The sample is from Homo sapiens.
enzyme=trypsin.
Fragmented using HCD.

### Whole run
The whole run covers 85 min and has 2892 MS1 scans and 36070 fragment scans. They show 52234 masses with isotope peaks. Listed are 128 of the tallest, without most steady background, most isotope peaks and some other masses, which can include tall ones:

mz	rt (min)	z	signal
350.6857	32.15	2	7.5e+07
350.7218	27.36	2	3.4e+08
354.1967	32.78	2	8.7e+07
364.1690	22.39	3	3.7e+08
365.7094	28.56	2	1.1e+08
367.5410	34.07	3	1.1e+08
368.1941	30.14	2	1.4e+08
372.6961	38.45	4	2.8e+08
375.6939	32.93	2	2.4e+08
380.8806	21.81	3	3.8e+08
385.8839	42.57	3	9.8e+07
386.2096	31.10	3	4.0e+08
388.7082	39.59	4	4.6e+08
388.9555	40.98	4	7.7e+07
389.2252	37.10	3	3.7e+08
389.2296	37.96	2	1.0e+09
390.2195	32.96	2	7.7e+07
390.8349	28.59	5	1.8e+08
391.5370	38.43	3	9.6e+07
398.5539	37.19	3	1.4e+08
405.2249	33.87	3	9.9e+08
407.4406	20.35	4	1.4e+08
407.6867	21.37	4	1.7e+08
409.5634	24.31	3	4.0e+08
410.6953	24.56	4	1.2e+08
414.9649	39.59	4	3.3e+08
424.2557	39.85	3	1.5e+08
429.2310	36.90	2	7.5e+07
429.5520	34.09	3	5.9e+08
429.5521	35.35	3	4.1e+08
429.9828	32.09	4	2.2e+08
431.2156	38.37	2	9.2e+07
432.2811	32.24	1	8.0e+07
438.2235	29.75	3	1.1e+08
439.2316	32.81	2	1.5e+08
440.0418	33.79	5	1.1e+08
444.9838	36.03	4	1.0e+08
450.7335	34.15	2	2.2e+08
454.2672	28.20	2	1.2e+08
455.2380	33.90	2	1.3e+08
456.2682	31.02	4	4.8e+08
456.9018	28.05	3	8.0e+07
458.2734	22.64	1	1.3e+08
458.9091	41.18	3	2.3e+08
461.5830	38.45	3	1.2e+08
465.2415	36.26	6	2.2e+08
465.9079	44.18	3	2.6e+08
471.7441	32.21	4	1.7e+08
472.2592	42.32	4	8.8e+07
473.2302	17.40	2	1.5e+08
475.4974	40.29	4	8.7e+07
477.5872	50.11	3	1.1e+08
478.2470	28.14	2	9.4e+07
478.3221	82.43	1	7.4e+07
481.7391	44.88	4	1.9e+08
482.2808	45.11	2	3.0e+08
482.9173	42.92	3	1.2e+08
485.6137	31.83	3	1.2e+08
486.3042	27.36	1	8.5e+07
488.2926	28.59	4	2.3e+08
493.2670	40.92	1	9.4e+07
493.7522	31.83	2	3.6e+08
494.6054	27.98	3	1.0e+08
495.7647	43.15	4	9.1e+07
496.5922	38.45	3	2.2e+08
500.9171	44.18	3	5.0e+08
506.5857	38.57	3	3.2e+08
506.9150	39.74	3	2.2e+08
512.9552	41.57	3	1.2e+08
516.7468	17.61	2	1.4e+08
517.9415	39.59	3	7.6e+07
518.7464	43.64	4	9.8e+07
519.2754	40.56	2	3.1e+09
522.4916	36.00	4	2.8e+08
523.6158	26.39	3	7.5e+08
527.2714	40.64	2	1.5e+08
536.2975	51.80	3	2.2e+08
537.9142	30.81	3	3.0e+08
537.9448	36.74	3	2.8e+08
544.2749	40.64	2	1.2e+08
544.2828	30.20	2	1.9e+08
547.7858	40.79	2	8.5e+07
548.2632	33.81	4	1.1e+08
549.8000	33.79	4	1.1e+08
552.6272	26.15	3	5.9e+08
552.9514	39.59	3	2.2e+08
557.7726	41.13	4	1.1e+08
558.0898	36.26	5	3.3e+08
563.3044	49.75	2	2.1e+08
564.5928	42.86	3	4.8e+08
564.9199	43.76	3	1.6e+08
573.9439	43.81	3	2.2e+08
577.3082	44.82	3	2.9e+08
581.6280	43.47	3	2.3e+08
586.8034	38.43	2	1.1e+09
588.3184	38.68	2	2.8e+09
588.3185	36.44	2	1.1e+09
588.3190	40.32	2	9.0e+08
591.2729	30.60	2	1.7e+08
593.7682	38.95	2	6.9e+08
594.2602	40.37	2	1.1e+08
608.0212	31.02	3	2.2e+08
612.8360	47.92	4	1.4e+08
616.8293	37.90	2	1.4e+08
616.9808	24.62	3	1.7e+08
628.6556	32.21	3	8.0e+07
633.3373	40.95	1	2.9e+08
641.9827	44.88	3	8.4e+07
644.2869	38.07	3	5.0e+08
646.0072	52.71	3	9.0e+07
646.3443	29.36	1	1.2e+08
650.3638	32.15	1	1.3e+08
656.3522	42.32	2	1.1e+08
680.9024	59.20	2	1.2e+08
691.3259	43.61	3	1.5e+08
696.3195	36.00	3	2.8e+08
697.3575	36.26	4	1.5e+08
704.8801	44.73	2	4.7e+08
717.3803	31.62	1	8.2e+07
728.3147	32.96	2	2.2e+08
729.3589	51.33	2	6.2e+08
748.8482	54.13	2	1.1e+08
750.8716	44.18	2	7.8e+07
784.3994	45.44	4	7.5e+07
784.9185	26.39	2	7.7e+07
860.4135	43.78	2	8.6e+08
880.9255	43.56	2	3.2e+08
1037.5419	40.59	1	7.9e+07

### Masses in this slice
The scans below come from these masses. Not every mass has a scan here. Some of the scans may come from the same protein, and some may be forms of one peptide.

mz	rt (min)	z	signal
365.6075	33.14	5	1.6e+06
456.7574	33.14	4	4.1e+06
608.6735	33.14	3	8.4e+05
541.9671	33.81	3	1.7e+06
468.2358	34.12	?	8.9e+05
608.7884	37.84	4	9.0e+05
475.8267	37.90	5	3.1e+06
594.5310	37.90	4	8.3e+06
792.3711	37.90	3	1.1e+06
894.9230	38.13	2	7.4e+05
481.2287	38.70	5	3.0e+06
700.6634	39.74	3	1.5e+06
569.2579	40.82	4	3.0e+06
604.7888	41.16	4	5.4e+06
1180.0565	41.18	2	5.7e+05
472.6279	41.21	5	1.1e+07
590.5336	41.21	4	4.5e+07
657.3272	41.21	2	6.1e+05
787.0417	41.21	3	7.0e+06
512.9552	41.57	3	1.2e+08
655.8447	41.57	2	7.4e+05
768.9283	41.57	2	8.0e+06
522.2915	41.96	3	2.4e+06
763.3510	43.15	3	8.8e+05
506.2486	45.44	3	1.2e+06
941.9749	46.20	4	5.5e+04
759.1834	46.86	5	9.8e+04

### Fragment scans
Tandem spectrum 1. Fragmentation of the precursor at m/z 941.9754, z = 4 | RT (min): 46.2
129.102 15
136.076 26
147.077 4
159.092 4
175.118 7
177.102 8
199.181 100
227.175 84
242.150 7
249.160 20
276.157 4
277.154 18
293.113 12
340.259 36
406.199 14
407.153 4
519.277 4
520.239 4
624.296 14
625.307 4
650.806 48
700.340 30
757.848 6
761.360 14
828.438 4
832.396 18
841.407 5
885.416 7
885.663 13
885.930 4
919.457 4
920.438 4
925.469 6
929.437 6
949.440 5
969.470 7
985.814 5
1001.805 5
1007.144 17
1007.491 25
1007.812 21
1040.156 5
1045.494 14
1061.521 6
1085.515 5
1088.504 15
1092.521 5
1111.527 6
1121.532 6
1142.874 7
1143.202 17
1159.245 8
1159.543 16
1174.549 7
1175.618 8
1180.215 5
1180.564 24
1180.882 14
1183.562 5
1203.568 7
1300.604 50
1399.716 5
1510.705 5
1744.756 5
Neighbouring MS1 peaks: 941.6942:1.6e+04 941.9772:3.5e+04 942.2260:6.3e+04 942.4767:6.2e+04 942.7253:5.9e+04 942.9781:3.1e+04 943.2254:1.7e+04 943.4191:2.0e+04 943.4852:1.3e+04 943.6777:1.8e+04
Peak identities:
276.157  y_2+ +EK
624.296  y_5+ +GYQ
761.360  y_6+ +H
832.396  y_7+ +A
969.470  y_8+ +H
1203.568  y_10+ +SF
1300.604  y_11+ +P
650.806  y_11++
700.340  y_12++ +V
757.848  y_13++ +D
1744.756  y_15+ +DD
929.437  y_16++ +I
1007.144  y_26+++
1180.215  y_30+++
885.416  y_30++++
227.175  b_2+ +II
340.259  b_3+ +L
1183.562  b_20++
129.102  y_1-H2O+
199.181  a_2+
249.160  int LY-CO
277.154  int LY
293.113  int YE
406.199  int LYE
407.153  int YEN
519.277  int ILYE
520.239  int LYEN
136.076  immonium Y
885.663  y_30++++ 13C
Call: IILYENPNFTGKKM(+15.99)EIIDDDVPSFHAHGYQEK (90%)

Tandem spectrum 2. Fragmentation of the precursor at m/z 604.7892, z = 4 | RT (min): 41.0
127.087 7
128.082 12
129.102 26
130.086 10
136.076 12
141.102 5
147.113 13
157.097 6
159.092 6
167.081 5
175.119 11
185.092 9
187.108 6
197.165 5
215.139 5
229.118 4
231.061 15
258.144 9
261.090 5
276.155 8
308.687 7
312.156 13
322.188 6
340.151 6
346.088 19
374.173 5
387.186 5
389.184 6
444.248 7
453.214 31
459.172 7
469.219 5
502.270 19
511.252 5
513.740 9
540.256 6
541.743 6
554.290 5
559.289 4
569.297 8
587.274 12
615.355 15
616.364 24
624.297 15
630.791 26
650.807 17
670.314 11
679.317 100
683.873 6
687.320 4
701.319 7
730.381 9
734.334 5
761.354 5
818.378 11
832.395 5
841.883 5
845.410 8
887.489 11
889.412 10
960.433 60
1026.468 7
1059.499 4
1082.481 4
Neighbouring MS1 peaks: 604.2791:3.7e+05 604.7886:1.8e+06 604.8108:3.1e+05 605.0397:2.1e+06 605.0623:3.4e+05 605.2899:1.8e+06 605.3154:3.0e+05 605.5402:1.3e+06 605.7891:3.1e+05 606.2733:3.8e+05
Peak identities:
147.113  y_1+ +K
276.155  y_2+ +E
624.297  y_5+ +GYQ
761.354  y_6+ +H
832.395  y_7+ +A
1026.468  y_8+ +H(+57.02)
513.740  y_8++
587.274  y_9++ +F
630.791  y_10++ +S
679.317  y_11++ +P
453.214  y_11+++
389.184  b_3+ +KME
502.270  b_4+ +I
615.355  b_5+ +I
730.381  b_6+ +D
845.410  b_7+ +D
960.433  b_8+ +D
1059.499  b_9+ +V
129.102  y_1-H2O+
130.086  y_1-NH3+
258.144  y_2-H2O+
387.186  y_3-NH3+
670.314  y_11-H2O++
687.320  b_12-NH3++
157.097  int PS-CO
167.081  int PS-H2O
185.092  int PS
229.118  int ID
231.061  int DD
261.090  int ME
312.156  int DVP
346.088  int DDD
374.173  int MEI
459.172  int IDDD
734.334  int PSFH(+57.02)AH
136.076  immonium Y
Call: KMEIIDDDVPSFH(+57.02)AHGYQEK (35%); or KMEIIDDDVPSFHAH(+57.02)GYQEK (35%); or another sequence or form (30%)
Positional isomers that this scan does not fully resolve.

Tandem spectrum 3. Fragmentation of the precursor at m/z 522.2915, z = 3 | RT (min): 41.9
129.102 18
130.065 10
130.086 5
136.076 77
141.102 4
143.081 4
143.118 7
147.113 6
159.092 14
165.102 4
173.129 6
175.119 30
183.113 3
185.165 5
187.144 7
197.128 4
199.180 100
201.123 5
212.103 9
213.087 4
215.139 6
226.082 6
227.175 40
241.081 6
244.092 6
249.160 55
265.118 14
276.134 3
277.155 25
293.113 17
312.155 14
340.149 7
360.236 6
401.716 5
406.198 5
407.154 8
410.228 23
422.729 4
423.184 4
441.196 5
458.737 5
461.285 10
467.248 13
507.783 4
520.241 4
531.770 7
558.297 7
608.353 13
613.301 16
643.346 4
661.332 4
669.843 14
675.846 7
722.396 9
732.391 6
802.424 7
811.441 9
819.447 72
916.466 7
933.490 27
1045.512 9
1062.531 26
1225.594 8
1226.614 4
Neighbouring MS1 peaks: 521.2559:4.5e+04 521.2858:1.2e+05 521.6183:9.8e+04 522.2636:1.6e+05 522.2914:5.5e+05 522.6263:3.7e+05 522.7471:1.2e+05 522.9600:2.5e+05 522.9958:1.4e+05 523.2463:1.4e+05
Peak identities:
147.113  y_1+ +K
608.353  y_5+
722.396  y_6+ +N
819.447  y_7+ +P
410.228  y_7++
933.490  y_8+ +N
467.248  y_8++
1062.531  y_9+ +E
531.770  y_9++
1225.594  y_10+ +Y
613.301  y_10++
669.843  y_11++ +L
227.175  b_2+ +II
129.102  y_1-H2O+
130.086  y_1-NH3+
802.424  y_7-NH3+
401.716  y_7-NH3++
916.466  y_8-NH3+
458.737  y_8-NH3++
1045.512  y_9-NH3+
661.332  y_11-NH3++
199.180  a_2+
212.103  int NP
406.198  int LYE
520.241  int LYEN
136.076  immonium Y
Call: IILYENPNFT(+27.99)GKK (85%); or another sequence or form (15%)

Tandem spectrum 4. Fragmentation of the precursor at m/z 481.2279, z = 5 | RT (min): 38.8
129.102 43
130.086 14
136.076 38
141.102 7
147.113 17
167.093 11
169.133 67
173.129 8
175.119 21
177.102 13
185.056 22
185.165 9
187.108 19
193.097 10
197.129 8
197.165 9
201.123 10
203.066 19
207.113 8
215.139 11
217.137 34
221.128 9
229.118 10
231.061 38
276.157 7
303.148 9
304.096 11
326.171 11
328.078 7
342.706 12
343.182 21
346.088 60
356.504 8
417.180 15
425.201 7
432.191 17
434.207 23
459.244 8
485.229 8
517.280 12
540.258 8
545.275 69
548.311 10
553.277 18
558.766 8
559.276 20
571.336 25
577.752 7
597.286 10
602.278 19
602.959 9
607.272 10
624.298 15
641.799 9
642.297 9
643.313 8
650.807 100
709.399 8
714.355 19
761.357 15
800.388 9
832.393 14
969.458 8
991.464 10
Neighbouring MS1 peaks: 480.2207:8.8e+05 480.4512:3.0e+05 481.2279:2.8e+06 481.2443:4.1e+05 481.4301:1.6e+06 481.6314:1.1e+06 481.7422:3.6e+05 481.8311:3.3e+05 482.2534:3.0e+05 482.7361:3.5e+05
Against scan 1, the neutral mass is about 1362.77 Da lighter. The peaks in common include scan 1's y_2+, y_5+, y_6+, y_7+, y_8+ and y_11++.
Peak identities:
147.113  y_1+ +K
276.157  y_2+ +E
624.298  y_5+ +GYQ
761.357  y_6+ +H
832.393  y_7+ +A
969.458  y_8+ +H
485.229  y_8++
558.766  y_9++ +F
602.278  y_10++ +S
650.807  y_11++ +P
434.207  y_11+++
303.148  b_2+ +K(+43.01)M
432.191  b_3+ +E
545.275  b_4+ +I
129.102  y_1-H2O+
130.086  y_1-NH3+
607.272  y_5-NH3+
641.799  y_11-H2O++
642.297  y_11-NH3++
517.280  a_4+
346.088  int DDD
540.258  int PSFHA
136.076  immonium Y
Call: K(+43.01)MEIIDDDVPSFHAHGYQEK (85%); or (+43.01)-KMEIIDDDVPSFHAHGYQEK (5%)
Positional isomers that this scan does not fully resolve.

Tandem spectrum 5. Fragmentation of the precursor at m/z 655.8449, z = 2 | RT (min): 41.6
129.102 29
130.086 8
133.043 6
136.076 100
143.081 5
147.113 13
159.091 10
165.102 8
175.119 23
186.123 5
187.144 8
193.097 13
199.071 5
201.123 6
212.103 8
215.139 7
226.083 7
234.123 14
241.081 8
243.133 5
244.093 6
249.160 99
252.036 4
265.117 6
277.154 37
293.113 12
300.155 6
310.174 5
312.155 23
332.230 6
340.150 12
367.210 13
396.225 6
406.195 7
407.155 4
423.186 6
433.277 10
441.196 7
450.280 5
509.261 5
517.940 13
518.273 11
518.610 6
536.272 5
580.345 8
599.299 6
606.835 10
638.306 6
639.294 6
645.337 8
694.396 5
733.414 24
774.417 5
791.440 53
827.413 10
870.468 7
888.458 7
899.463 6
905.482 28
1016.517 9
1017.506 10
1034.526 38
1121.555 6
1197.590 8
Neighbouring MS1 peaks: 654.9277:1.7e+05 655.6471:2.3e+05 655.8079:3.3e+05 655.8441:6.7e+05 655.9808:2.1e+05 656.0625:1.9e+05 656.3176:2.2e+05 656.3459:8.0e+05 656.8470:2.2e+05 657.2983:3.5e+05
Peak identities:
147.113  y_1+ +K
332.230  y_3+ +GK
433.277  y_4+ +T
580.345  y_5+ +F
791.440  y_7+ +PN
396.225  y_7++
905.482  y_8+ +N
1034.526  y_9+ +E
1197.590  y_10+ +Y
599.299  y_10++
277.154  b_2+ +LY
406.195  b_3+ +E
129.102  y_1-H2O+
130.086  y_1-NH3+
774.417  y_7-NH3+
888.458  y_8-NH3+
1016.517  y_9-H2O+
1017.506  y_9-NH3+
249.160  a_2+
186.123  int GK
212.103  int NP
226.083  int EN-H2O
244.093  int EN
265.117  int YE-CO
293.113  int YE
407.155  int YEN
645.337  int PNFTGK
136.076  immonium Y
Call: LYENPNFTGKK (99%)

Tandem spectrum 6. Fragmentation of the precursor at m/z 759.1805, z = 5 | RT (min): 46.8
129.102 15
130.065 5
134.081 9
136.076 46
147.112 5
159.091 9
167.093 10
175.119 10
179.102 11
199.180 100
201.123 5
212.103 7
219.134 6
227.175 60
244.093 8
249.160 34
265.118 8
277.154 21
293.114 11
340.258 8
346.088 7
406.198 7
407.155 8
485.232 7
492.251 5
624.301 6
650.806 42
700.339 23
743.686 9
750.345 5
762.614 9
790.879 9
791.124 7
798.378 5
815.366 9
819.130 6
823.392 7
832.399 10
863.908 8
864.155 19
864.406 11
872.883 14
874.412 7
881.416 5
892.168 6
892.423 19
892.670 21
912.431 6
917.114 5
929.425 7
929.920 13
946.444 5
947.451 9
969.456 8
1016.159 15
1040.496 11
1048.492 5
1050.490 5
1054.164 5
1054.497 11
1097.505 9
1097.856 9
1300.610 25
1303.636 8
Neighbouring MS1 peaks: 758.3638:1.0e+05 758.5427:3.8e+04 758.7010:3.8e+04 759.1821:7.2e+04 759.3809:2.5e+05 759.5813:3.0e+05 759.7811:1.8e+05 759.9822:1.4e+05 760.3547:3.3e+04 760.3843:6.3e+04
Peak identities:
147.112  y_1+ +K
624.301  y_5+
832.399  y_7+ +AH
969.456  y_8+ +H
485.232  y_8++
1300.610  y_11+ +PSF
650.806  y_11++
700.339  y_12++ +V
815.366  y_14++ +DD
872.883  y_15++ +D
929.425  y_16++ +I
1050.490  y_18++ +EI
1016.159  y_26+++
1054.164  y_27+++ +N
227.175  b_2+ +II
340.258  b_3+ +L
129.102  y_1-H2O+
199.180  a_2+
212.103  int NP
244.093  int EN
249.160  int LY-CO
265.118  int YE-CO
277.154  int LY
293.114  int YE
346.088  int DDD
406.198  int LYE
407.155  int YEN
136.076  immonium Y
929.920  y_16++ 13C
1054.497  y_27+++ 13C
Call: IILYENPNFTGKK(+43.01)MEIIDDDVPSFHAHGYQEK (20%); or IILYENPNFTGK(+43.01)KMEIIDDDVPSFHAHGYQEK (20%); or another sequence or form (60%)
Positional isomers that this scan does not fully resolve.

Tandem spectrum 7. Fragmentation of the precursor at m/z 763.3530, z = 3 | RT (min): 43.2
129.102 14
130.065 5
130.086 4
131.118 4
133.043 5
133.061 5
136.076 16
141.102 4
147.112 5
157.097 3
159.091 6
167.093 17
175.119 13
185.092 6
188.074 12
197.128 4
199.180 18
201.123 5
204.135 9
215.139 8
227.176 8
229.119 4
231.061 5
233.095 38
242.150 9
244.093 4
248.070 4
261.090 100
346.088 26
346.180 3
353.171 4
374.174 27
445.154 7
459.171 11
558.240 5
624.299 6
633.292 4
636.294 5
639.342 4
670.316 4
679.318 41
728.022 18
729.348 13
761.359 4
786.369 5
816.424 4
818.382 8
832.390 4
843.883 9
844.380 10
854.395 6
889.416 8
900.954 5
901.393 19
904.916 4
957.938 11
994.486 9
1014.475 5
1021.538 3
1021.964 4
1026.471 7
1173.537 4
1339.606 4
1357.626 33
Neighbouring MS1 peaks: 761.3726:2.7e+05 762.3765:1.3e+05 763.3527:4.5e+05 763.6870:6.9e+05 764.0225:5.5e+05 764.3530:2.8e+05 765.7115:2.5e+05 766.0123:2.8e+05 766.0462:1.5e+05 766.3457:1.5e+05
Peak identities:
147.112  y_1+ +K
624.299  y_5+
818.382  y_6+ +H(+57.02)
889.416  y_7+ +A
1026.471  y_8+ +H
1173.537  y_9+ +F
1357.626  y_11+ +PS
679.318  y_11++
786.369  y_13++ +DV
843.883  y_14++ +D
901.393  y_15++ +D
957.938  y_16++ +I
1014.475  y_17++ +I
261.090  b_2+ +ME
374.174  b_3+ +I
129.102  y_1-H2O+
130.086  y_1-NH3+
1339.606  y_11-H2O+
670.316  y_11-H2O++
233.095  a_2+
346.180  a_3+
157.097  int PS-CO
185.092  int PS
197.128  int VP
199.180  int II-CO
201.123  int ID-CO
227.176  int II
229.119  int ID
231.061  int DD
346.088  int DDD
445.154  int DDDV
459.171  int IDDD
136.076  immonium Y
844.380  y_14++ 13C
Call: MEIIDDDVPSFHAH(+57.02)GYQEK (50%); or MEIIDDDVPSFH(+57.02)AHGYQEK (20%); or another sequence or form (30%)
Positional isomers that this scan does not fully resolve.

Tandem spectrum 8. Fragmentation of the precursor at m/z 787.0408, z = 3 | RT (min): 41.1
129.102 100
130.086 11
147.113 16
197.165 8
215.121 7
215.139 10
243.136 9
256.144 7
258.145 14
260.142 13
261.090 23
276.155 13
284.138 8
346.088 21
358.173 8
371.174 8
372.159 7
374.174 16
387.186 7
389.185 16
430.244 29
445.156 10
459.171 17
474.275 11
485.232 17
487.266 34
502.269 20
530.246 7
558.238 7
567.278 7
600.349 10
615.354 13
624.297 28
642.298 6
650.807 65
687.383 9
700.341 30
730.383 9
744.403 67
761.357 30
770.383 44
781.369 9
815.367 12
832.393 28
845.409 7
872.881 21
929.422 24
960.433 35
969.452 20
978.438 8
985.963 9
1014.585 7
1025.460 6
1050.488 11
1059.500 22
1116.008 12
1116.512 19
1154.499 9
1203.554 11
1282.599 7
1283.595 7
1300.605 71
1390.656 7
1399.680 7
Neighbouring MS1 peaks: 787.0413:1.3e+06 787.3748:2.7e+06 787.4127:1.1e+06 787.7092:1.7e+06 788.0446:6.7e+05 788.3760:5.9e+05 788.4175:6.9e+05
Compared with scan 4, this peptide measures about 43.00 Da lighter. Recurring here: scan 4's y_1+, y_2+, y_5+, y_6+, y_7+, y_8+, y_8++ and y_11++. Shifted by that mass: scan 4's b_2+ to 260.142, b_3+ to 389.185, b_4+ to 502.269.
Peak identities:
147.113  y_1+ +K
276.155  y_2+ +E
567.278  y_4+ +YQ
284.138  y_4++
624.297  y_5+ +G
761.357  y_6+ +H
832.393  y_7+ +A
969.452  y_8+ +H
485.232  y_8++
1116.512  y_9+ +F
1203.554  y_10+ +S
1300.605  y_11+ +P
650.807  y_11++
1399.680  y_12+ +V
700.341  y_12++
815.367  y_14++ +DD
872.881  y_15++ +D
929.422  y_16++ +I
985.963  y_17++ +I
1050.488  y_18++ +E
1116.008  y_19++ +M
260.142  b_2+ +KM
389.185  b_3+ +E
502.269  b_4+ +I
615.354  b_5+ +I
730.383  b_6+ +D
845.409  b_7+ +D
960.433  b_8+ +D
1059.500  b_9+ +V
1390.656  b_12+ +PSF
129.102  y_1-H2O+
130.086  y_1-NH3+
258.145  y_2-H2O+
387.186  y_3-NH3+
1282.599  y_11-H2O+
642.298  y_11-NH3++
371.174  b_3-H2O+
372.159  b_3-NH3+
474.275  a_4+
781.369  parent-NH3+++
215.139  int EI-CO
243.136  int EI
261.090  int ME
346.088  int DDD
374.174  int MEI
445.156  int DDDV
459.171  int IDDD
1283.595  y_11-H2O+ 13C
Call: KMEIIDDDVPSFHAHGYQEK (99%)

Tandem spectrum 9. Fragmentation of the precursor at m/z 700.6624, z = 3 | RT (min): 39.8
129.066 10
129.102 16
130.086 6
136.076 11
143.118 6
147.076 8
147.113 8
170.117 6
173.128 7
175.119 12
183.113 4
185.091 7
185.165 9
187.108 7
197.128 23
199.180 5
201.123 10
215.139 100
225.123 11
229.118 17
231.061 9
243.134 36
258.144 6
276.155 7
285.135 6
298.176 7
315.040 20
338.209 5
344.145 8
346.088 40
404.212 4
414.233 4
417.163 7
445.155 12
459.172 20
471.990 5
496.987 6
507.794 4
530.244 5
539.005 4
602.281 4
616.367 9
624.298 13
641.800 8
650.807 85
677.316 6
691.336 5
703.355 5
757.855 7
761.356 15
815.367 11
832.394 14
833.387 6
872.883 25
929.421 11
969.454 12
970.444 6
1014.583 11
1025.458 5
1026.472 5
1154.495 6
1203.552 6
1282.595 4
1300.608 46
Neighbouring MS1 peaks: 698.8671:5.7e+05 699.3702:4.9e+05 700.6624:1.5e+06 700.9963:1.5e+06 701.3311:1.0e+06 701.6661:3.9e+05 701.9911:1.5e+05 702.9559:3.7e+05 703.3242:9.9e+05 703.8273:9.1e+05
Relative to scan 8, this peptide measures about 259.14 Da lighter. Shared peaks include scan 8's y_7+, y_8+, y_10+, y_11+, y_11++, y_14++, y_15++ and y_16++. Shifted by that mass: that scan's b_4+ to 243.134 (b_2+ here).
Peak identities:
147.113  y_1+ +K
276.155  y_2+ +E
404.212  y_3+ +Q
624.298  y_5+ +GY
761.356  y_6+ +H
832.394  y_7+ +A
969.454  y_8+ +H
1203.552  y_10+ +SF
602.281  y_10++
1300.608  y_11+ +P
650.807  y_11++
757.855  y_13++ +DV
815.367  y_14++ +D
872.883  y_15++ +D
929.421  y_16++ +I
243.134  b_2+ +EI
129.102  y_1-H2O+
130.086  y_1-NH3+
258.144  y_2-H2O+
1282.595  y_11-H2O+
641.800  y_11-H2O++
691.336  y_12-H2O++
225.123  b_2-H2O+
338.209  b_3-H2O+
215.139  a_2+
185.091  int PS
197.128  int VP
201.123  int ID-CO
229.118  int ID
231.061  int DD
285.135  int FH
344.145  int IDD
346.088  int DDD
445.155  int DDDV
459.172  int IDDD
677.316  int PSFHAH
136.076  immonium Y
Call: EIIDDDVPSFHAHGYQEK (99%)

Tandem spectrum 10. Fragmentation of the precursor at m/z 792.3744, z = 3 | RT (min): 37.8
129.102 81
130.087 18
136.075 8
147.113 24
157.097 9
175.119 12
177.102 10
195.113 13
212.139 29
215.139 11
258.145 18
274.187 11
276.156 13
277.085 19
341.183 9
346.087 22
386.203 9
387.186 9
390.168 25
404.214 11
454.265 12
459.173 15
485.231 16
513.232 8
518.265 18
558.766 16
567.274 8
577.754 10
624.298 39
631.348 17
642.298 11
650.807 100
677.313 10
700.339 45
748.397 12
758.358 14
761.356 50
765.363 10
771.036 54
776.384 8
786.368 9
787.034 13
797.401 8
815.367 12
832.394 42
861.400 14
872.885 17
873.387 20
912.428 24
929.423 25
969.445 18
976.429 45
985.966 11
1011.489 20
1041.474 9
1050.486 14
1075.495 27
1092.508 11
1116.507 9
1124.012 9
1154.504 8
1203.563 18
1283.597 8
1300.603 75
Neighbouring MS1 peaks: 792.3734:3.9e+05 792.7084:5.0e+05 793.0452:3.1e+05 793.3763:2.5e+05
Against scan 8, this peptide measures about 16.00 Da heavier. Shared peaks include that scan's y_10+, y_11+, y_11++, y_12++, y_14++, y_15++, y_16++ and y_17++. Shifted by that mass: that scan's b_4+ to 518.265, b_5+ to 631.348, b_7+ to 861.400, b_8+ to 976.429, b_9+ to 1075.495.
Peak identities:
147.113  y_1+ +K
276.156  y_2+ +E
404.214  y_3+ +Q
567.274  y_4+ +Y
624.298  y_5+ +G
761.356  y_6+ +H
832.394  y_7+ +A
969.445  y_8+ +H
485.231  y_8++
558.766  y_9++ +F
1203.563  y_10+ +S
1300.603  y_11+ +P
650.807  y_11++
700.339  y_12++ +V
815.367  y_14++ +DD
872.885  y_15++ +D
929.423  y_16++ +I
985.966  y_17++ +I
1124.012  y_19++ +M(+15.99)E
518.265  b_4+
631.348  b_5+ +I
861.400  b_7+ +DD
976.429  b_8+ +D
1075.495  b_9+ +V
1050.486  b_18++
129.102  y_1-H2O+
130.087  y_1-NH3+
258.145  y_2-H2O+
386.203  y_3-H2O+
387.186  y_3-NH3+
642.298  y_11-NH3++
212.139  b_2-CH4SO+
341.183  b_3-CH4SO+
454.265  b_4-CH4SO+
797.401  b_7-CH4SO+
912.428  b_8-CH4SO+
1041.474  b_18-H2O++
771.036  parent-CH4SO+++
786.368  parent-H2O+++
277.085  int M(+15.99)E
346.087  int DDD
390.168  int M(+15.99)EI
459.173  int IDDD
677.313  int PSFHAH
136.075  immonium Y
873.387  y_15++ 13C
Call: KM(+15.99)EIIDDDVPSFHAHGYQEK (99%)

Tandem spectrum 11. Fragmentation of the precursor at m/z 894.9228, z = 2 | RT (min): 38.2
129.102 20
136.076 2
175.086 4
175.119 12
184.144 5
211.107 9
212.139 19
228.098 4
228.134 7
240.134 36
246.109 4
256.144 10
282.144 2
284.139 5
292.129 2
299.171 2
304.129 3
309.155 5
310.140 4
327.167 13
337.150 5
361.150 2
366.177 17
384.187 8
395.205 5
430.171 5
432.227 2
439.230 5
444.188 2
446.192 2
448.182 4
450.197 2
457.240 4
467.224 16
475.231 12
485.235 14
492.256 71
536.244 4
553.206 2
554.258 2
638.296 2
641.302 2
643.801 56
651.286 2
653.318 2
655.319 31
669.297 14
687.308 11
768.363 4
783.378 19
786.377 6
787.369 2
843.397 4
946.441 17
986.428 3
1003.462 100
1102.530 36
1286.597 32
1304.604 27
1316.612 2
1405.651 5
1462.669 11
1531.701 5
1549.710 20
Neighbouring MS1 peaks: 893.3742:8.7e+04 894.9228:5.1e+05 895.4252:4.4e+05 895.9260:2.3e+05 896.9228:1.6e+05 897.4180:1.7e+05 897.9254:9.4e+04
Peak identities:
175.119  y_1+ +R
395.205  y_3+ +GY
492.256  y_4+ +P
655.319  y_5+ +Y
783.378  y_6+ +Q
946.441  y_7+ +Y
1003.462  y_8+ +G
1102.530  y_9+ +V
228.134  b_2+ +VQ
687.308  b_6+
786.377  b_7+ +V
843.397  b_8+ +G
475.231  y_4-NH3+
638.296  y_5-NH3+
986.428  y_8-NH3+
211.107  b_2-NH3+
669.297  b_6-H2O+
768.363  b_7-H2O+
292.129  int YQ
136.076  immonium Y
Call: VQS(+27.99)GTWVGYQYPGYR (50%); or VQSGT(+27.99)WVGYQYPGYR (25%); or another sequence or form (25%)
Positional isomers that this scan does not fully resolve.

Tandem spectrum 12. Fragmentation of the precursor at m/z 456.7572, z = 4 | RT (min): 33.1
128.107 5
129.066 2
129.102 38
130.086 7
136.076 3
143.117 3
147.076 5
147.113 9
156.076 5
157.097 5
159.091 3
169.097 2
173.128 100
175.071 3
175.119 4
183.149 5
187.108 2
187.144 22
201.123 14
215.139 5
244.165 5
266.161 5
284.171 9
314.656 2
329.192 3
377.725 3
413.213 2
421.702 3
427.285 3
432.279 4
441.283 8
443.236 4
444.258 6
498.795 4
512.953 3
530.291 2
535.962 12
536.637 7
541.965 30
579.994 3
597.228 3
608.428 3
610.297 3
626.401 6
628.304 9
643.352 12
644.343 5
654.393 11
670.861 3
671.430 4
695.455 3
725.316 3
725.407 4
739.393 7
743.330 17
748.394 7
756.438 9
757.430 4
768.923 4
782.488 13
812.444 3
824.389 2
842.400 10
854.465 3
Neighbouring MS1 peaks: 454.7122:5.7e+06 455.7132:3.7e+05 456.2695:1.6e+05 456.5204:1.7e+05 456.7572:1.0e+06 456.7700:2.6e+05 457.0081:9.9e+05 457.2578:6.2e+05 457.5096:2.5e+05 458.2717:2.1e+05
Peak identities:
147.113  y_1+ +K
284.171  y_2+ +H
413.213  y_3+ +E
628.304  y_5+ +SQ
314.656  y_5++
743.330  y_6+ +D
842.400  y_7+ +V
421.702  y_7++
725.407  y_12++
768.923  y_13++ +S
512.953  y_13+++
812.444  y_14++ +S
541.965  y_14+++
201.123  b_2+ +SL
129.102  y_1-H2O+
130.086  y_1-NH3+
266.161  y_2-H2O+
610.297  y_5-H2O+
725.316  y_6-H2O+
824.389  y_7-H2O+
173.128  a_2+
147.076  int SS-CO
175.071  int SS
444.258  int SSLR
Call: SLSSLRPIKVDSQEHK (99%)

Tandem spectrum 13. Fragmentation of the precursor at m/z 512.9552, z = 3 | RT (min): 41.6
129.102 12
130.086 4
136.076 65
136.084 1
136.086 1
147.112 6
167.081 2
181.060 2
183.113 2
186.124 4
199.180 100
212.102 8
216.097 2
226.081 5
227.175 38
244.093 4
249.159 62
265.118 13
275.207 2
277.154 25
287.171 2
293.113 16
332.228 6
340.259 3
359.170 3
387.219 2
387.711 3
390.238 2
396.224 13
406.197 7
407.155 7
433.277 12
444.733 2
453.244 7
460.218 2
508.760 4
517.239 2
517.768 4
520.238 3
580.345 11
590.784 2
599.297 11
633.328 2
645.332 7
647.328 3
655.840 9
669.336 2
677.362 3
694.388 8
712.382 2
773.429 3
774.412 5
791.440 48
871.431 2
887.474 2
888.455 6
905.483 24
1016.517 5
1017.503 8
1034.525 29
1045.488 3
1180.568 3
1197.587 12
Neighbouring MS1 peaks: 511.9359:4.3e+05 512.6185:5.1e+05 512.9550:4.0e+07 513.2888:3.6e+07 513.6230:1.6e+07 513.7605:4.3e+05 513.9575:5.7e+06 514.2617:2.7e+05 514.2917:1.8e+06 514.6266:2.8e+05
Compared with scan 3, this peptide measures about 28.01 Da lighter. The peaks in common include that scan's b_2+ and y_1+. Shifted by that mass, divided by the ion's charge: scan 3's y_5+ to 580.345, y_6+ to 694.388, y_7+ to 791.440, y_7++ to 396.224, y_8+ to 905.483.
Peak identities:
147.112  y_1+ +K
275.207  y_2+ +K
332.228  y_3+ +G
433.277  y_4+ +T
580.345  y_5+ +F
694.388  y_6+ +N
791.440  y_7+ +P
396.224  y_7++
905.483  y_8+ +N
453.244  y_8++
1034.525  y_9+ +E
517.768  y_9++
1197.587  y_10+ +Y
599.297  y_10++
655.840  y_11++ +L
712.382  y_12++ +I
227.175  b_2+ +II
340.259  b_3+ +L
129.102  y_1-H2O+
130.086  y_1-NH3+
677.362  y_6-NH3+
773.429  y_7-H2O+
774.412  y_7-NH3+
387.219  y_7-H2O++
387.711  y_7-NH3++
887.474  y_8-H2O+
888.455  y_8-NH3+
444.733  y_8-NH3++
1016.517  y_9-H2O+
1017.503  y_9-NH3+
508.760  y_9-H2O++
1180.568  y_10-NH3+
590.784  y_10-NH3++
647.328  y_11-NH3++
199.180  a_2+
186.124  int GK
212.102  int NP
216.097  int EN-CO
226.081  int EN-H2O
244.093  int EN
249.159  int LY-CO
265.118  int YE-CO
277.154  int LY
287.171  int TGK
293.113  int YE
359.170  int PNF
390.238  int ILY
406.197  int LYE
407.155  int YEN
460.218  int PNFT
517.239  int PNFTG
520.238  int LYEN
645.332  int PNFTGK
136.076  immonium Y
Call: IILYENPNFTGKK (99%)

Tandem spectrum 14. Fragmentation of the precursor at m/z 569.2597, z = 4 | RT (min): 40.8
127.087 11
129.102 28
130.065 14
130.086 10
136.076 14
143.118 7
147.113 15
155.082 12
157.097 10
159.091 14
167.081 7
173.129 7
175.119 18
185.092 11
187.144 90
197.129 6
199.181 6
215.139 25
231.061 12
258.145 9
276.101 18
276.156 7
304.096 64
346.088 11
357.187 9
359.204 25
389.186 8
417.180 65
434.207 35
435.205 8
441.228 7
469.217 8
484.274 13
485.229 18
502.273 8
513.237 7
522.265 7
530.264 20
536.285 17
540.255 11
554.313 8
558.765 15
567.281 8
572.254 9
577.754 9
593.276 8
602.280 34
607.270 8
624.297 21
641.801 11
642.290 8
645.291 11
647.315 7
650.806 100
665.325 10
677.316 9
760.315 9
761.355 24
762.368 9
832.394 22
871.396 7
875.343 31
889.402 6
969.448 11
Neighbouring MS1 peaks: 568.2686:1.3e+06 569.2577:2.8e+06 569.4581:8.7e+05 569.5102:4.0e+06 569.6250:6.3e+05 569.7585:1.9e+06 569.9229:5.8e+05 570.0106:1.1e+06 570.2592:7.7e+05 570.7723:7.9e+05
Relative to scan 4, the neutral mass is about 128.09 Da lighter. The peaks in common include that scan's y_6+, y_7+, y_8+, y_8++, y_9++, y_10++, y_11++ and y_11+++. Moved by the same mass: that scan's b_3+ to 304.096 (b_2+ here), b_4+ to 417.180 (b_3+ here).
Peak identities:
147.113  y_1+ +K
276.156  y_2+ +E
567.281  y_4+ +YQ
624.297  y_5+ +G
761.355  y_6+ +H
832.394  y_7+ +A
969.448  y_8+ +H
485.229  y_8++
558.765  y_9++ +F
602.280  y_10++ +S
650.806  y_11++ +P
434.207  y_11+++
304.096  b_2+ +(+43.01)-ME
417.180  b_3+ +I
530.264  b_4+ +I
645.291  b_5+ +D
760.315  b_6+ +D
875.343  b_7+ +D
129.102  y_1-H2O+
130.086  y_1-NH3+
258.145  y_2-H2O+
607.270  y_5-NH3+
593.276  y_10-H2O++
641.801  y_11-H2O++
642.290  y_11-NH3++
276.101  a_2+
389.186  a_3+
157.097  int PS-CO
167.081  int PS-H2O
185.092  int PS
197.129  int VP
231.061  int DD
346.088  int DDD
469.217  int PSFH
540.255  int PSFHA
677.316  int PSFHAH
136.076  immonium Y
Call: (+43.01)-MEIIDDDVPSFHAHGYQEK (90%)

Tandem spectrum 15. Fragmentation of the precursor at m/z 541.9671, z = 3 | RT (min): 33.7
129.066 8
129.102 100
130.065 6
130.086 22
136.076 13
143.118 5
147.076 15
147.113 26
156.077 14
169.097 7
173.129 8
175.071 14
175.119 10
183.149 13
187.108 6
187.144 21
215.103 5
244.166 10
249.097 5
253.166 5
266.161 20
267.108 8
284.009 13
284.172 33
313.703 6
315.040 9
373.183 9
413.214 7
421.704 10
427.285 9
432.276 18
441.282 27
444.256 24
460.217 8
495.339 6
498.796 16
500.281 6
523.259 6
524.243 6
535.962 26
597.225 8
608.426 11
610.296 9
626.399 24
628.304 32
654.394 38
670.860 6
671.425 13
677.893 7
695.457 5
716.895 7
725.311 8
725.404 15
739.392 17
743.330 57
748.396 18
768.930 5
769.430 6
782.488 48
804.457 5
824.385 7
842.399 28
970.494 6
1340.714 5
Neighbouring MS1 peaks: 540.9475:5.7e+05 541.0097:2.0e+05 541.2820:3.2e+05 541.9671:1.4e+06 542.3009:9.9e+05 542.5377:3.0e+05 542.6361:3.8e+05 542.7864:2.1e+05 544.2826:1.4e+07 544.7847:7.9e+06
Compared with scan 12, this peptide measures about 200.12 Da lighter. The peaks in common include that scan's y_1+, y_2+, y_3+, y_5+, y_6+, y_7+, y_7++ and y_13++.
Peak identities:
147.113  y_1+ +K
284.172  y_2+ +H
413.214  y_3+ +E
628.304  y_5+ +SQ
743.330  y_6+ +D
842.399  y_7+ +V
421.704  y_7++
970.494  y_8+ +K
768.930  y_13++
175.071  b_2+ +SS
444.256  b_4+ +LR
654.394  b_6+ +PI
782.488  b_7+ +K
441.282  b_8++ +V
498.796  b_9++ +D
1340.714  b_12+ +SQE
670.860  b_12++
739.392  b_13++ +H
129.102  y_1-H2O+
130.086  y_1-NH3+
266.161  y_2-H2O+
523.259  y_4-H2O+
524.243  y_4-NH3+
610.296  y_5-H2O+
824.385  y_7-H2O+
716.895  y_12-NH3++
432.276  b_8-H2O++
147.076  a_2+
626.399  a_6+
535.962  parent-H2O+++
187.108  int VD-CO
215.103  int VD
249.097  int EH-H2O
267.108  int EH
495.339  int RPIK
769.430  y_13++ 13C
Call: SSLRPIKVDSQEHK (99%)

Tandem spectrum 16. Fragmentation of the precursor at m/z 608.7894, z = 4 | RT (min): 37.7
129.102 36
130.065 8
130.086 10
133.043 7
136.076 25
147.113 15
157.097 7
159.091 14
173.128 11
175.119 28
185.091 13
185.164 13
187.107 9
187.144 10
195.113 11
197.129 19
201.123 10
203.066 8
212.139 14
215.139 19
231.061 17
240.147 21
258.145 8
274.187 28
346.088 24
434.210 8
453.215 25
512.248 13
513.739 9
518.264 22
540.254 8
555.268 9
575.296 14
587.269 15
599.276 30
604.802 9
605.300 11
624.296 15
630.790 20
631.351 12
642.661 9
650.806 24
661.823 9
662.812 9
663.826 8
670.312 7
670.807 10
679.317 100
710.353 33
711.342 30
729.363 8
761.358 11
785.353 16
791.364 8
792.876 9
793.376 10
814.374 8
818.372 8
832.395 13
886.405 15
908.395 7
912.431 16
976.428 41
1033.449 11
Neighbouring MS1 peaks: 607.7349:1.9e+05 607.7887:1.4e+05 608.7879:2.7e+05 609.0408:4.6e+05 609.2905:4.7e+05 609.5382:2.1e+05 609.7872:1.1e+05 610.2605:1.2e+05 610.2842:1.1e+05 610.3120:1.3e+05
Against scan 10, this peptide measures about 57.03 Da heavier. Shared peaks include scan 10's b_4+, b_5+, b_8+, y_1+, y_5+, y_6+ and y_7+. Shifted by that mass, divided by the ion's charge: that scan's y_8++ to 513.739, y_9++ to 587.269, y_11++ to 679.317.
Peak identities:
147.113  y_1+ +K
624.296  y_5+
761.358  y_6+ +H
832.395  y_7+ +A
513.739  y_8++ +H(+57.02)
587.269  y_9++ +F
630.790  y_10++ +S
679.317  y_11++ +P
453.215  y_11+++
518.264  b_4+
631.351  b_5+ +I
976.428  b_8+ +DDD
129.102  y_1-H2O+
130.086  y_1-NH3+
258.145  y_2-H2O+
670.312  y_11-H2O++
670.807  y_11-NH3++
212.139  b_2-CH4SO+
912.431  b_8-CH4SO+
346.088  int DDD
136.076  immonium Y
Call: KM(+15.99)EIIDDDVPSFH(+57.02)AHGYQEK (75%); or another sequence or form (25%)

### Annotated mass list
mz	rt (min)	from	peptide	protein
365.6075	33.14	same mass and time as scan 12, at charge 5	SLSSLRPIKVDSQEHK	CRYBB2
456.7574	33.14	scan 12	SLSSLRPIKVDSQEHK	CRYBB2
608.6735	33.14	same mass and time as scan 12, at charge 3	SLSSLRPIKVDSQEHK	CRYBB2
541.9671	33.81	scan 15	SSLRPIKVDSQEHK	CRYBB2
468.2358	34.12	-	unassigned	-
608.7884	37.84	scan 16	KM(+15.99)EIIDDDVPSFH(+57.02)AHGYQEK (uncertain)	CRYBB2, if the peptide is right
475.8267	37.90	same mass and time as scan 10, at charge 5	KM(+15.99)EIIDDDVPSFHAHGYQEK	CRYBB2
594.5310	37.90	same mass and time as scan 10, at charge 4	KM(+15.99)EIIDDDVPSFHAHGYQEK	CRYBB2
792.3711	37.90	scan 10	KM(+15.99)EIIDDDVPSFHAHGYQEK	CRYBB2
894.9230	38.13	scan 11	VQS(+27.99)GTWVGYQYPGYR (only a guess)	CRYBB2, if the peptide is right
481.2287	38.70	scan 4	K(+43.01)MEIIDDDVPSFHAHGYQEK (site uncertain)	CRYBB2
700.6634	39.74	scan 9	EIIDDDVPSFHAHGYQEK	CRYBB2
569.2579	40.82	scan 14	(+43.01)-MEIIDDDVPSFHAHGYQEK	CRYBB2
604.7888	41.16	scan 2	KMEIIDDDVPSFH(+57.02)AHGYQEK (only a guess)	CRYBB2, if the peptide is right
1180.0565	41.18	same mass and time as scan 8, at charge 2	KMEIIDDDVPSFHAHGYQEK	CRYBB2
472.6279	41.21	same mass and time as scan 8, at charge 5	KMEIIDDDVPSFHAHGYQEK	CRYBB2
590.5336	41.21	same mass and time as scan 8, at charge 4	KMEIIDDDVPSFHAHGYQEK	CRYBB2
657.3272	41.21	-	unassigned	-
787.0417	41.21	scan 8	KMEIIDDDVPSFHAHGYQEK	CRYBB2
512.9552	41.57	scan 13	IILYENPNFTGKK	CRYBB2
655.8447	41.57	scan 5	LYENPNFTGKK	CRYBB2
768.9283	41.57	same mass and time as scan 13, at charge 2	IILYENPNFTGKK	CRYBB2
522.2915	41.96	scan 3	IILYENPNFT(+27.99)GKK	CRYBB2
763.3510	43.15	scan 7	MEIIDDDVPSFHAH(+57.02)GYQEK (uncertain)	CRYBB2, if the peptide is right
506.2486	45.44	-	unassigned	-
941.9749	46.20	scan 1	IILYENPNFTGKKM(+15.99)EIIDDDVPSFHAHGYQEK	CRYBB2
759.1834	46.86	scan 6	IILYENPNFTGKK(+43.01)MEIIDDDVPSFHAHGYQEK (only a guess)	CRYBB2, if the peptide is right

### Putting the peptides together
- Scans 1, 3, 4, 5, 8, 9, 10, 12, 13, 14 and 15: 8 peptides of Beta-crystallin B2 (CRYBB2, P43320). These scans cover residues 93-140 of its 205 residues. Scans 2, 6, 7, 11 and 16 may belong here too.